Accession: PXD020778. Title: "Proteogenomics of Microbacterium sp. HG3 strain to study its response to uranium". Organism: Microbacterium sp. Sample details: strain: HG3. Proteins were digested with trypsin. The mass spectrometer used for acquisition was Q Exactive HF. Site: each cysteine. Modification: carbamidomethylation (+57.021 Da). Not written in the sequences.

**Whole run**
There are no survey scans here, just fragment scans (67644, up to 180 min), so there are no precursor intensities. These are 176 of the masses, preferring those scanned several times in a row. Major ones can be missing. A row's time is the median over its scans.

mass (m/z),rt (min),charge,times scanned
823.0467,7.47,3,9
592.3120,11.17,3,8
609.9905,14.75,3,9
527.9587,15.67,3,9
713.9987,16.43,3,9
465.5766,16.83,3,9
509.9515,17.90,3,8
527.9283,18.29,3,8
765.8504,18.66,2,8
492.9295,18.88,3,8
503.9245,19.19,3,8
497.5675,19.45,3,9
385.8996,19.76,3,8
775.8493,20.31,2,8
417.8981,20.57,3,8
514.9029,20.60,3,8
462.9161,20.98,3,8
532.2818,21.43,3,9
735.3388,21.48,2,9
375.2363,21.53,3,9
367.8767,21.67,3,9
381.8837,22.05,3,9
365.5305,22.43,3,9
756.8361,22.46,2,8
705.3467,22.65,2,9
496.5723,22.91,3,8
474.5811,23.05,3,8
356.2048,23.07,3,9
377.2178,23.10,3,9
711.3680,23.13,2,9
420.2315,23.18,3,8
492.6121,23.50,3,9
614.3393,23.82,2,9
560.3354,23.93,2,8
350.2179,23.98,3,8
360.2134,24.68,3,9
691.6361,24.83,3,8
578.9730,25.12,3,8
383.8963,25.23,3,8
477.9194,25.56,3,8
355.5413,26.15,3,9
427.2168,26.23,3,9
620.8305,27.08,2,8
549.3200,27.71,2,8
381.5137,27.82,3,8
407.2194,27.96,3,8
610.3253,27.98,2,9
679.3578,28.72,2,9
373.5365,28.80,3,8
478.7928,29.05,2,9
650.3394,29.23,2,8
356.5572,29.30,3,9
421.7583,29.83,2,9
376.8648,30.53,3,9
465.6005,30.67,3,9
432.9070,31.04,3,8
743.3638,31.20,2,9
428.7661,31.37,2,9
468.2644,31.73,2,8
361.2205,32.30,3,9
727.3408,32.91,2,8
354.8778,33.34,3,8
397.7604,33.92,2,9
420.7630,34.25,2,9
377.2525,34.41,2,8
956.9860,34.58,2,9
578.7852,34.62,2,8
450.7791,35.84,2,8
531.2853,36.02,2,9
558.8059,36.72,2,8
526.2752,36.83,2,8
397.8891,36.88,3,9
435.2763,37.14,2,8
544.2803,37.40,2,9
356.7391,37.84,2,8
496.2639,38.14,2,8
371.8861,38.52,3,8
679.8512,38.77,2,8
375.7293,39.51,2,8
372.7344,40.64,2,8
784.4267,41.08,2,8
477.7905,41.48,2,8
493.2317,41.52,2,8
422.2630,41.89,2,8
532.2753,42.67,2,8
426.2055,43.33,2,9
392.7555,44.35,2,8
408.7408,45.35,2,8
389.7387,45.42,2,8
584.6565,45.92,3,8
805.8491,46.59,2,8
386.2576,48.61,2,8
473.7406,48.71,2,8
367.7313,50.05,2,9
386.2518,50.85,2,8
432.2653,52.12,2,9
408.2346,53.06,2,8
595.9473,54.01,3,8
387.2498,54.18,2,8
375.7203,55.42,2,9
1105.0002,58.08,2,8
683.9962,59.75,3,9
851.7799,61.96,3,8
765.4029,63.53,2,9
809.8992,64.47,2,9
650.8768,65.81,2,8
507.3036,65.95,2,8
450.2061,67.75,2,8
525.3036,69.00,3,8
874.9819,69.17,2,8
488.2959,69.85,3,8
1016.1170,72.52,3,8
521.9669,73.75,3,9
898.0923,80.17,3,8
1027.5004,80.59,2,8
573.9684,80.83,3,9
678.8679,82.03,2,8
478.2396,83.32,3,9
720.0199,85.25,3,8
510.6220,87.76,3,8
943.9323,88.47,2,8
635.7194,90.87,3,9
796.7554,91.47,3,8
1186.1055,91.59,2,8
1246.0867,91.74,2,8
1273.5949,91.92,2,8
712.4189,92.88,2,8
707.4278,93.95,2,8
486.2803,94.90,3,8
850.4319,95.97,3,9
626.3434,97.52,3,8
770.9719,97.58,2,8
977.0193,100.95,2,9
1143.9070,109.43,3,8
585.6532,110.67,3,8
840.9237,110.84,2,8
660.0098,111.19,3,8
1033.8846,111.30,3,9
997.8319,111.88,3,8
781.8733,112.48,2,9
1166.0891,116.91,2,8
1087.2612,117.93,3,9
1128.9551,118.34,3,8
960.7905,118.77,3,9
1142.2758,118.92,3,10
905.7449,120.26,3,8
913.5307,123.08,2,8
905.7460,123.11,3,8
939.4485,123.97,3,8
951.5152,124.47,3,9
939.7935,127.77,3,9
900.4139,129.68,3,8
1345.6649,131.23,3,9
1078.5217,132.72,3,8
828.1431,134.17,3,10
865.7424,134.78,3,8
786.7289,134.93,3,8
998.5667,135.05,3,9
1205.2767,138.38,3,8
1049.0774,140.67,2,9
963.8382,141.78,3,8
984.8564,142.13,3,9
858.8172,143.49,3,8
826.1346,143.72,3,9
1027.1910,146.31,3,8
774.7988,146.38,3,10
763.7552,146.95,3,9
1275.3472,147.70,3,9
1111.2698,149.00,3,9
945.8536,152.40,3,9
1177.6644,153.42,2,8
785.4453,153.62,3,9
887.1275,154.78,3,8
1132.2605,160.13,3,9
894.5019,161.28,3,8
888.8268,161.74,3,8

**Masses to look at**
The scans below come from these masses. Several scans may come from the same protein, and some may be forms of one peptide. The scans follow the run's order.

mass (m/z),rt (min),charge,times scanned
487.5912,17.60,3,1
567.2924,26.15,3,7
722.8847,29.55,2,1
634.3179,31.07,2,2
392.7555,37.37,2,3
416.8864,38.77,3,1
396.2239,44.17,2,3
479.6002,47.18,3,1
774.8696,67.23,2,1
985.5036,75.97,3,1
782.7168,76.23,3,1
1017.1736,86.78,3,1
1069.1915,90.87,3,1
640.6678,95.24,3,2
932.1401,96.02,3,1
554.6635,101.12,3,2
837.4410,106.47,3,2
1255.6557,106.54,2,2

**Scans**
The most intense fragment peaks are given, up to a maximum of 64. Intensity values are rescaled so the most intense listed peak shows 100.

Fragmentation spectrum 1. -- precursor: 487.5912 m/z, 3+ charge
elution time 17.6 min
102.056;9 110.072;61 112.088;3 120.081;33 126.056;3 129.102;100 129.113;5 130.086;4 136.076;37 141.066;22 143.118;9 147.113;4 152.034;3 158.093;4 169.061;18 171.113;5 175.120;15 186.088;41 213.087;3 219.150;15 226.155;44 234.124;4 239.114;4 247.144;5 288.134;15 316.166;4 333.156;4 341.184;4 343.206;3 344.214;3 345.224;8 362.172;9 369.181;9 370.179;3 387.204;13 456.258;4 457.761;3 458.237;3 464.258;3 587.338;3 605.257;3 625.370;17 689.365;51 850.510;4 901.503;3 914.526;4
Ranked matches:
1) ANFVDPKPQAM[+15.9949]VK	firm
Ions assigned: Imm-F 120.08; y1-H2O 129.10; y1-NH3 130.09; y1 147.11; a2 158.09; b2-NH3 169.06; b2 186.09; b3 333.16; internal-DPK 341.18; internal-FVD 362.17; y8++ 457.76; y4 464.26; y6-CH4SO 625.37; y6 689.37; y8-CH4SO 850.51

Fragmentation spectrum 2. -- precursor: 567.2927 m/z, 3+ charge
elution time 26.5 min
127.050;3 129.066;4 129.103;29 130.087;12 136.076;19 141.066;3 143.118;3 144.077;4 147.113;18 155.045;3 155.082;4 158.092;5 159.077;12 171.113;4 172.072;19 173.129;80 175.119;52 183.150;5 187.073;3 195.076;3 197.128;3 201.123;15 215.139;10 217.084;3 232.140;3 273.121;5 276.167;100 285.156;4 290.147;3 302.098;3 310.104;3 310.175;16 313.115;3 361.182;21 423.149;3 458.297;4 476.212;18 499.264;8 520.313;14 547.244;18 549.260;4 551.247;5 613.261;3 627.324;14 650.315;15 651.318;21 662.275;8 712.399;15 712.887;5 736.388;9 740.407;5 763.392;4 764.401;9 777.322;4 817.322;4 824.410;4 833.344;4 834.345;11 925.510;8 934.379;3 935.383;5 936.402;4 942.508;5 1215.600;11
Ranked matches:
1) AFAALMQHIAAVDADR	tentative
2) SLNGIDEENNRPTLK	speculative
Ions assigned, assuming the first: y1-NH3 158.09; y1 175.12; y2-NH3 273.12; b3 290.15; b4 361.18; y4 476.21; b15++ 763.39

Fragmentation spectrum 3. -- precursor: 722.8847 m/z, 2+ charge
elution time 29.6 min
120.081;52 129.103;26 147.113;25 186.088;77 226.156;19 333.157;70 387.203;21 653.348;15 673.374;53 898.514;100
Relative to scan 1, this peptide measures about 16.00 Da lighter. Recurring here: that scan's b2, b3 and y1. Shifted by that mass: scan 1's y6 to 673.37.
Ranked matches:
1) ANFVDPKPQAMVK	good
Ions assigned: Imm-F 120.08; y1-H2O 129.10; y1 147.11; b2 186.09; internal-PK 226.16; b3 333.16; internal-PKPQAM 653.35; y6 673.37; y8 898.51

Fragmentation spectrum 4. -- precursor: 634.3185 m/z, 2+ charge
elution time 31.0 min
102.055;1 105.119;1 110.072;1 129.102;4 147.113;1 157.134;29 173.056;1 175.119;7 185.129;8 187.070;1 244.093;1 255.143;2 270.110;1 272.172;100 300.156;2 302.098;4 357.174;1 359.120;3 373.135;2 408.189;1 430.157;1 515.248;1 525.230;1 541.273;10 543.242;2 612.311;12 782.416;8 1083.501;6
Ranked matches:
1) AIDGEGIAPGDPR	firm
Source protein: Alkanal monooxygenase (MLI01_01810, A0A4Y4B109, Microbacterium maritypicum)
Ions assigned: Imm-E 102.06; a2 157.13; internal-DG 173.06; y1 175.12; b2 185.13; internal-GE 187.07; internal-GEG 244.09; y2-NH3 255.14; internal-PGD 270.11; y2 272.17; b3 300.16; internal-DGE 302.10; b4 357.17; internal-DGEG 359.12; a6 515.25; b6-H2O 525.23; y5 541.27; b6 543.24; y6 612.31; y8 782.42; y11 1083.50

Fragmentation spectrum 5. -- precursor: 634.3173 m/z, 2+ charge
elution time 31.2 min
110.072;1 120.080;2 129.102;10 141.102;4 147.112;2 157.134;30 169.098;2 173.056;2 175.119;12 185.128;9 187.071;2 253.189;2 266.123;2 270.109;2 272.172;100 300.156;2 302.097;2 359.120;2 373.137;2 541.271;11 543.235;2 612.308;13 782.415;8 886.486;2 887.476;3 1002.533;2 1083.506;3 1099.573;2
Same precursor as scan 4 and at about the same time. Recurring here: that scan's b3, b6, y1, y2, y5, y6, y8 and y11.
Ranked matches:
1) AIDGEGIAPGDPR	firm
Source protein: Alkanal monooxygenase (MLI01_01810, A0A4Y4B109, Microbacterium maritypicum)
Ions assigned: internal-AP-CO 141.10; a2 157.13; internal-AP 169.10; internal-DG 173.06; y1 175.12; b2 185.13; internal-GE 187.07; internal-PGD 270.11; y2 272.17; b3 300.16; internal-DGE 302.10; internal-DGEG 359.12; y5 541.27; b6 543.24; y6 612.31; y8 782.42; y11 1083.51

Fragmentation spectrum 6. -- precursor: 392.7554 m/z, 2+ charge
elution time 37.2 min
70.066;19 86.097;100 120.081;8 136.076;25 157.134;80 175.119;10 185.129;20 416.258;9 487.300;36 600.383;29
Ranked matches:
1) ALIAQLR	firm
Source protein: Exodeoxyribonuclease 7 large subunit (xseA, A0AAJ5SI51, Microbacterium maritypicum)
Ions assigned: Imm-L/I 86.10; a2 157.13; y1 175.12; b2 185.13; y3 416.26; y4 487.30; y5 600.38

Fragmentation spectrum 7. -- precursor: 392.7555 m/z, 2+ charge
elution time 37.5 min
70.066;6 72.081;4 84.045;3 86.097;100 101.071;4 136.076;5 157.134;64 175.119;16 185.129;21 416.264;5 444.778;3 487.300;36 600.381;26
Same precursor as scan 6 and at about the same time. Shared peaks include scan 6's b2, y1, y3, y4 and y5.
Ranked matches:
1) ALIAQLR	firm
Source protein: Exodeoxyribonuclease 7 large subunit (xseA, A0AAJ5SI51, Microbacterium maritypicum)
Ions assigned: Imm-Q-NH3 84.05; Imm-L/I 86.10; Imm-Q 101.07; a2 157.13; y1 175.12; b2 185.13; y3 416.26; y4 487.30; y5 600.38

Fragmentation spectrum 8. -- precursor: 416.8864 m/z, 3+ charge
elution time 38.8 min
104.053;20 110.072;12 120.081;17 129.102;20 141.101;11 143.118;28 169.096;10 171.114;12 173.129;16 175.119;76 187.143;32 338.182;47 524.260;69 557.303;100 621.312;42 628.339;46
Ranked matches:
1) ATRLDAPWYR	firm
Ions assigned: internal-AP-CO 141.10; internal-AP 169.10; y1 175.12; y2 338.18; y3 524.26; b5 557.30; y4 621.31; b6 628.34

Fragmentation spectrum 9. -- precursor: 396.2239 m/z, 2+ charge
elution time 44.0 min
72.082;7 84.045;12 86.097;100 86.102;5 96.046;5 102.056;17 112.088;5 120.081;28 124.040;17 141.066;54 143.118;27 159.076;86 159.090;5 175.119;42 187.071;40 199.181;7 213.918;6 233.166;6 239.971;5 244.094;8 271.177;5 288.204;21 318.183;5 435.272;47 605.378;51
Ranked matches:
1) GEGIFLR	firm
Ions assigned: Imm-E-H2O 84.05; Imm-L/I 86.10; Imm-E 102.06; Imm-R-NH3 112.09; Imm-F 120.08; a2 159.08; y1 175.12; b2 187.07; b3 244.09; y2-NH3 271.18; y2 288.20; internal-GIF 318.18; y3 435.27; y5 605.38

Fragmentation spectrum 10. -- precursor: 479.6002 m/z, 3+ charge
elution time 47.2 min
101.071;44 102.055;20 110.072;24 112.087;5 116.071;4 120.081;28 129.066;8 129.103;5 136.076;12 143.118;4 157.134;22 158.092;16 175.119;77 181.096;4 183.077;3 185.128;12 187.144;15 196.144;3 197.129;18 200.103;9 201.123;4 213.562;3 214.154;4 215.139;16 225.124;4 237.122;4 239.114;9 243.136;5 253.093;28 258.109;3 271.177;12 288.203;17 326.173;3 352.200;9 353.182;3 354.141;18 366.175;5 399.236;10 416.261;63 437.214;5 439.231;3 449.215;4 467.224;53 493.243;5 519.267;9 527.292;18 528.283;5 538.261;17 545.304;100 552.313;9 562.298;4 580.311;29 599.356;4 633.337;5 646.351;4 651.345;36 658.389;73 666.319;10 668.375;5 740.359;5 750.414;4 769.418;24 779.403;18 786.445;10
Ranked matches:
1) LTHDIAQLEQLR	fair
2) ITHDIAQLEQLR	speculative
Source protein: Exodeoxyribonuclease 7 large subunit (xseA, A0AAJ5SI51, Microbacterium maritypicum)
Ions assigned, assuming the first: Imm-Q 101.07; Imm-E 102.06; Imm-H 110.07; Imm-R-NH3 112.09; internal-IA-CO 157.13; y1-NH3 158.09; y1 175.12; internal-IA 185.13; a2 187.14; b2-H2O 197.13; internal-AQ 200.10; b2 215.14; internal-LE-H2O 225.12; internal-TH 239.11; internal-LE 243.14; internal-HD 253.09; internal-EQ 258.11; y2-NH3 271.18; y2 288.20; b6++ 326.17; b3 352.20; internal-THD 354.14; internal-HDI 366.18; y3-NH3 399.24; y3 416.26; internal-HDIA 437.21; a4 439.23; b4-H2O 449.22; b4 467.22; y4-H2O 527.29; y4 545.30; a5 552.31; b5-H2O 562.30; b5 580.31; b6-H2O 633.34; b6 651.35; y5 658.39; y6-NH3 769.42; b7 779.40; y6 786.45

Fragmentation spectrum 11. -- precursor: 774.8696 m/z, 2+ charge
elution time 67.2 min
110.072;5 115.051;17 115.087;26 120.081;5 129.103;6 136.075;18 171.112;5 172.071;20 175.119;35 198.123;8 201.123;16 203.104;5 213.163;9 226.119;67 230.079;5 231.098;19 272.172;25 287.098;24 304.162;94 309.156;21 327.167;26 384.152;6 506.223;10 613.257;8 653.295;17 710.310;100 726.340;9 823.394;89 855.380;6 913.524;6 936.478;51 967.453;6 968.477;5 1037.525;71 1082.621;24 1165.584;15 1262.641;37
Ranked matches:
1) GGGDPQTLLGFSDER	firm
Source protein: Exodeoxyribonuclease 7 large subunit (xseA, A0AAJ5SI51, Microbacterium maritypicum)
Ions assigned: b2 115.05; Imm-F 120.08; internal-LG 171.11; b3 172.07; y1 175.12; internal-PQ-CO 198.12; internal-PQ 226.12; internal-GGD 230.08; b4 287.10; y2 304.16; internal-PQT-H2O 309.16; internal-PQT 327.17; b5 384.15; y4 506.22; b7 613.26; y5 653.30; y6 710.31; b8 726.34; y7 823.39; y8 936.48; y9 1037.53; y10 1165.58; y11 1262.64

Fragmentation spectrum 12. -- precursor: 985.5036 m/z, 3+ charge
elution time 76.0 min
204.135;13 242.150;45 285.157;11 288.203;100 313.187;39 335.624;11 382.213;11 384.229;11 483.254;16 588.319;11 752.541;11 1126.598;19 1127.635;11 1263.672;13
Ranked matches:
1) AVAAASTPVVSAIGHENDHPLLDDVADLR isolated at M+1	tentative
2) AVAAASTPVVSAIGHEN[+0.9840]DHPLLDDVADLR	speculative
Source protein: Exodeoxyribonuclease 7 large subunit (xseA, A0AAJ5SI51, Microbacterium maritypicum), if the peptide is right
Ions assigned, assuming the first: b3 242.15; y2 288.20; b4 313.19; b5 384.23; y11 1263.67

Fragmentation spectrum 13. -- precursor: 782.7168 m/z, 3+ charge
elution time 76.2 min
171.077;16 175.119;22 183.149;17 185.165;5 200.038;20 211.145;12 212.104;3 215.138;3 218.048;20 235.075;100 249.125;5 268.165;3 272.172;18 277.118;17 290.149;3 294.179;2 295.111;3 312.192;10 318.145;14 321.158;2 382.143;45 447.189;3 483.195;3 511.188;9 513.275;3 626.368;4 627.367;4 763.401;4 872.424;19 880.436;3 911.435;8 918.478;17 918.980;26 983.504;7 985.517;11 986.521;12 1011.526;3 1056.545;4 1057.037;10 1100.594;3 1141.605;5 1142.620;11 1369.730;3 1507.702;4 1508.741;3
Ranked matches:
1) SM[+15.9949]FEPITPGGFRVPNTNFYR	good
Ions assigned: b2-CH4SO 171.08; y1 175.12; internal-PGG 212.10; b2 235.08; internal-PIT-H2O 294.18; internal-PIT 312.19; b3-CH4SO 318.15; y2-NH3 321.16; b3 382.14; b4-CH4SO 447.19; a4 483.20; b4 511.19; y7 911.44; y16++ 918.48; y16++ isotope 918.98; y18++ 1056.55

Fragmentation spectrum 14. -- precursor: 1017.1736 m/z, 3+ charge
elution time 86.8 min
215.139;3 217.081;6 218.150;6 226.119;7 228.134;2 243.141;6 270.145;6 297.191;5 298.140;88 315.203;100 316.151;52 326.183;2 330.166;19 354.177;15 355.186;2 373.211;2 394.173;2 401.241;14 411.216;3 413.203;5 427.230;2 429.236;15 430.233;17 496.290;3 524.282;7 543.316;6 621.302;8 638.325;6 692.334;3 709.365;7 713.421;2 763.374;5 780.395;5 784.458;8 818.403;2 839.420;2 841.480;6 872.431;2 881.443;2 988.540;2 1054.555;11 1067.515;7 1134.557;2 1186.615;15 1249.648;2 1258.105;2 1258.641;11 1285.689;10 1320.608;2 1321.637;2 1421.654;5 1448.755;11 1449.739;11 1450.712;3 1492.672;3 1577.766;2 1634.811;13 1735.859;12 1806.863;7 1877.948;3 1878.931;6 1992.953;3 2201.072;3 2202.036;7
Ranked matches: no confident match

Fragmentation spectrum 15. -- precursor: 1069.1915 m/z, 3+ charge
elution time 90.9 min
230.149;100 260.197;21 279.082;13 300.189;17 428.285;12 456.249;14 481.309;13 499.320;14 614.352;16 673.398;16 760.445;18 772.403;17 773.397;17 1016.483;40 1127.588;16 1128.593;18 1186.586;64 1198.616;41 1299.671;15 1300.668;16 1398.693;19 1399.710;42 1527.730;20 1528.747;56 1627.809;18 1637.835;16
Ranked matches:
1) VVTKADGSEDVAIM[+15.9949]M[+15.9949]VEAEATEHSWNLIK	good
Ions assigned: y2 260.20; b3 300.19; b4 428.29; b5-H2O 481.31; b5 499.32; b6 614.35; y5 673.40; y6 760.45; y9 1127.59; y9 isotope 1128.59; y10 1198.62; y12 1398.69; y13 1527.73

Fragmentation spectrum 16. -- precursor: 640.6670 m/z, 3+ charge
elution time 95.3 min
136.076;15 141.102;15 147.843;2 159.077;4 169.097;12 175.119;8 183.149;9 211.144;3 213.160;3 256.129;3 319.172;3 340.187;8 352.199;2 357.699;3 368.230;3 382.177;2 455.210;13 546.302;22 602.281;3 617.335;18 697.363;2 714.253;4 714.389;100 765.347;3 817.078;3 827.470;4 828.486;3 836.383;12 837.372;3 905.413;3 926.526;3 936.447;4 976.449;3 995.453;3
Ranked matches:
1) SAPIEDFYAVIPAGGIGSR	firm
Ions assigned: Imm-Y 136.08; internal-AP-CO 141.10; b2 159.08; internal-AP 169.10; y1 175.12; internal-PI-CO 183.15; internal-PI 211.14; internal-VI 213.16; b3 256.13; y3 319.17; internal-PIE 340.19; y8++ 357.70; internal-FYA 382.18; internal-PIED 455.21; y6 546.30; internal-PIEDF 602.28; y7 617.34; y8-NH3 697.36; y8 714.39; internal-PIEDFY 765.35; y9 827.47; b8-H2O 905.41; b9-H2O 976.45

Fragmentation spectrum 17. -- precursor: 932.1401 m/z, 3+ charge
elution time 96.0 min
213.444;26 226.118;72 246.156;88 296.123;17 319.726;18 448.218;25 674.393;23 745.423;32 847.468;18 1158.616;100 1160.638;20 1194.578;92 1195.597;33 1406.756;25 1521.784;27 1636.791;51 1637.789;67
Ranked matches:
1) FGTLFDREVEIVDDPQSTALLSDAR	tentative
2) FGTLFDREVEVVDEPQSTALLSDAR	speculative
Ions assigned, assuming the first: internal-PQ 226.12; y2 246.16; y4 448.22; y6 674.39; y7 745.42; y11 1158.62; b10 1194.58; b12 1406.76; b13 1521.78; b14 1636.79; b14 isotope 1637.79

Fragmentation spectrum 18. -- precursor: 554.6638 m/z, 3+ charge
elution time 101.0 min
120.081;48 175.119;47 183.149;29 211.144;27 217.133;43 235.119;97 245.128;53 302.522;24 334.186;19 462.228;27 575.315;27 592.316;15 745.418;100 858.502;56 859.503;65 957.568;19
Ranked matches:
1) LPFLPHVIGLITGER	firm
Source protein: Exodeoxyribonuclease 7 large subunit (xseA, A0AAJ5SI51, Microbacterium maritypicum)
Ions assigned: Imm-F 120.08; y1 175.12; a2 183.15; b2 211.14; internal-PF-CO 217.13; internal-PH 235.12; internal-PF 245.13; internal-PHV 334.19; y4 462.23; y5 575.32; y7 745.42; y8 858.50; y9 957.57

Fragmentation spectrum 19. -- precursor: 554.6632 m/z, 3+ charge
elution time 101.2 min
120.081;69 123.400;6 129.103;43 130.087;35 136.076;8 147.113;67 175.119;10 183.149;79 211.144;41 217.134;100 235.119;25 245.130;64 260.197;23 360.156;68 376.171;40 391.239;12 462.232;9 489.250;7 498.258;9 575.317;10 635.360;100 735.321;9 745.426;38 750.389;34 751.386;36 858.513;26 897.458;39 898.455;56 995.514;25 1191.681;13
Same precursor as scan 18 and at about the same time. Recurring here: scan 18's b2, y1, y4, y5, y7 and y8.
Ranked matches:
1) LPFLPHVIGLITGER	firm
Source protein: Exodeoxyribonuclease 7 large subunit (xseA, A0AAJ5SI51, Microbacterium maritypicum)
Ions assigned: Imm-F 120.08; y1 175.12; a2 183.15; b2 211.14; y4 462.23; y5 575.32; y7 745.43; y8 858.51; y11 1191.68

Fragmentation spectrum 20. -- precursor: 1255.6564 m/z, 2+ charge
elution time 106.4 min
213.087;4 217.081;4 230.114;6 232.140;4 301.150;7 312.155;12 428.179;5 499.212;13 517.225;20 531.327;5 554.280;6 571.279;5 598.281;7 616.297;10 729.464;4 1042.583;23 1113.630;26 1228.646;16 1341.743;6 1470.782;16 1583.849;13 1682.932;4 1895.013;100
Ranked matches:
1) SETQAVPDVIEIDAPTDVVSLVGR	firm
Ions assigned: internal-PD 213.09; b2 217.08; internal-TQ 230.11; y2 232.14; internal-TQA 301.15; internal-VPD 312.16; b4-H2O 428.18; b5-H2O 499.21; b5 517.23; y5 531.33; internal-PDVIE 554.28; b6-H2O 598.28; b6 616.30; y7 729.46; y10 1042.58; y11 1113.63; y12 1228.65; y13 1341.74; y14 1470.78; y15 1583.85; y16 1682.93; y18 1895.01

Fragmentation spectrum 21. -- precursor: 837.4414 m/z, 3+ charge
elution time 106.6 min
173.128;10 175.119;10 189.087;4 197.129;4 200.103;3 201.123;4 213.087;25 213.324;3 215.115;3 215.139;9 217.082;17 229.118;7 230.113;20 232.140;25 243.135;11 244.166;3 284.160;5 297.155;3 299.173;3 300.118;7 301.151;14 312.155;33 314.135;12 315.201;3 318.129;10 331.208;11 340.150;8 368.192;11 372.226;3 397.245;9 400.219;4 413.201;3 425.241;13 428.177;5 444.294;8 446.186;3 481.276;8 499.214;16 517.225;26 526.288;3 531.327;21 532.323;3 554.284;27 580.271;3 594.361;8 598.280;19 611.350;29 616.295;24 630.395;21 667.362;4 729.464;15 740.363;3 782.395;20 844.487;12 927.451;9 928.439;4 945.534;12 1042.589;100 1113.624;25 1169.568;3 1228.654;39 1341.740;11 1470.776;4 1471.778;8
Same neutral mass as scan 20, in a different charge state and at about the same time. Recurring here: that scan's y2, y5, y7, y10, y11, y12, y13 and y14.
Ranked matches:
1) SETQAVPDVIEIDAPTDVVSLVGR	firm
Ions assigned: internal-SL-CO 173.13; y1 175.12; a2 189.09; internal-VP 197.13; internal-QA 200.10; internal-SL 201.12; internal-PD 213.09; y2-NH3 215.12; internal-IE-CO 215.14; b2 217.08; internal-ID 229.12; internal-TQ 230.11; y2 232.14; internal-IE 243.14; internal-QAV 299.17; b3-H2O 300.12; internal-TQA 301.15; internal-VPD 312.16; internal-PTD 314.14; b3 318.13; y3 331.21; internal-TQAV 400.22; internal-PTDV 413.20; internal-PDVI 425.24; b4-H2O 428.18; y4 444.29; b4 446.19; b5-H2O 499.21; b5 517.23; y5 531.33; internal-PDVIE 554.28; b6-H2O 598.28; b6 616.30; y6 630.40; internal-PDVIEI 667.36; y7 729.46; y8 844.49; b9 927.45; y9 945.53; y10 1042.59; y11 1113.62; b11 1169.57; y12 1228.65; y13 1341.74; y14 1470.78

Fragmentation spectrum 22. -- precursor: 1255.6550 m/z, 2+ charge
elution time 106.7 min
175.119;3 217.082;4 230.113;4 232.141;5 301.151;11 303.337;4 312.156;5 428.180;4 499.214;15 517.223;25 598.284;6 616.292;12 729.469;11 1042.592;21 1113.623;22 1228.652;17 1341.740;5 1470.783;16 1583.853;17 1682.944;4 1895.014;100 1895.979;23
The same precursor as scan 20 and at about the same time. Recurring here: that scan's y10, y11, y12, y13, y14, y15, y16 and y18.
Ranked matches:
1) SETQAVPDVIEIDAPTDVVSLVGR	firm
Ions assigned: y1 175.12; b2 217.08; internal-TQ 230.11; y2 232.14; internal-TQA 301.15; internal-VPD 312.16; b4-H2O 428.18; b5-H2O 499.21; b5 517.22; b6-H2O 598.28; b6 616.29; y7 729.47; y10 1042.59; y11 1113.62; y12 1228.65; y13 1341.74; y14 1470.78; y15 1583.85; y16 1682.94; y18 1895.01

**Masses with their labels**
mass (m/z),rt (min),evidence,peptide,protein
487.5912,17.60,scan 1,ANFVDPKPQAM[+15.9949]VK,-
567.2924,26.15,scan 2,AFAALMQHIAAVDADR (uncertain),-
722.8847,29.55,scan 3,ANFVDPKPQAMVK,-
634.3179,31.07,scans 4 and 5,AIDGEGIAPGDPR,Alkanal monooxygenase (A0A4Y4B109)
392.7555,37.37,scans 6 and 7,ALIAQLR,xseA
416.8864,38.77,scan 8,ATRLDAPWYR,-
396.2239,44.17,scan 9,GEGIFLR,-
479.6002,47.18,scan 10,LTHDIAQLEQLR (I or L uncertain),xseA
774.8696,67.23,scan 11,GGGDPQTLLGFSDER,xseA
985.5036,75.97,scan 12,AVAAASTPVVSAIGHENDHPLLDDVADLR isolated at M+1 (only a guess),"xseA, if the peptide is right"
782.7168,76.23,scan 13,SM[+15.9949]FEPITPGGFRVPNTNFYR,-
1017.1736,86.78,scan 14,unknown,-
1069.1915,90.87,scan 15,VVTKADGSEDVAIM[+15.9949]M[+15.9949]VEAEATEHSWNLIK,-
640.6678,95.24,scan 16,SAPIEDFYAVIPAGGIGSR,-
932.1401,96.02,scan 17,FGTLFDREVEIVDDPQSTALLSDAR (uncertain),-
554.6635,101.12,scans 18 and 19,LPFLPHVIGLITGER,xseA
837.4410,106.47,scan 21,SETQAVPDVIEIDAPTDVVSLVGR,-
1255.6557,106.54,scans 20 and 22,SETQAVPDVIEIDAPTDVVSLVGR,-

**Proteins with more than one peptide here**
- Scans 6, 7, 10, 11, 18 and 19: 4 peptides of Exodeoxyribonuclease 7 large subunit (xseA, A0AAJ5SI51, Microbacterium maritypicum). These scans cover residues 155-169, 226-240, 292-298 and 309-320 of its 425 residues. Scan 12 may belong here too.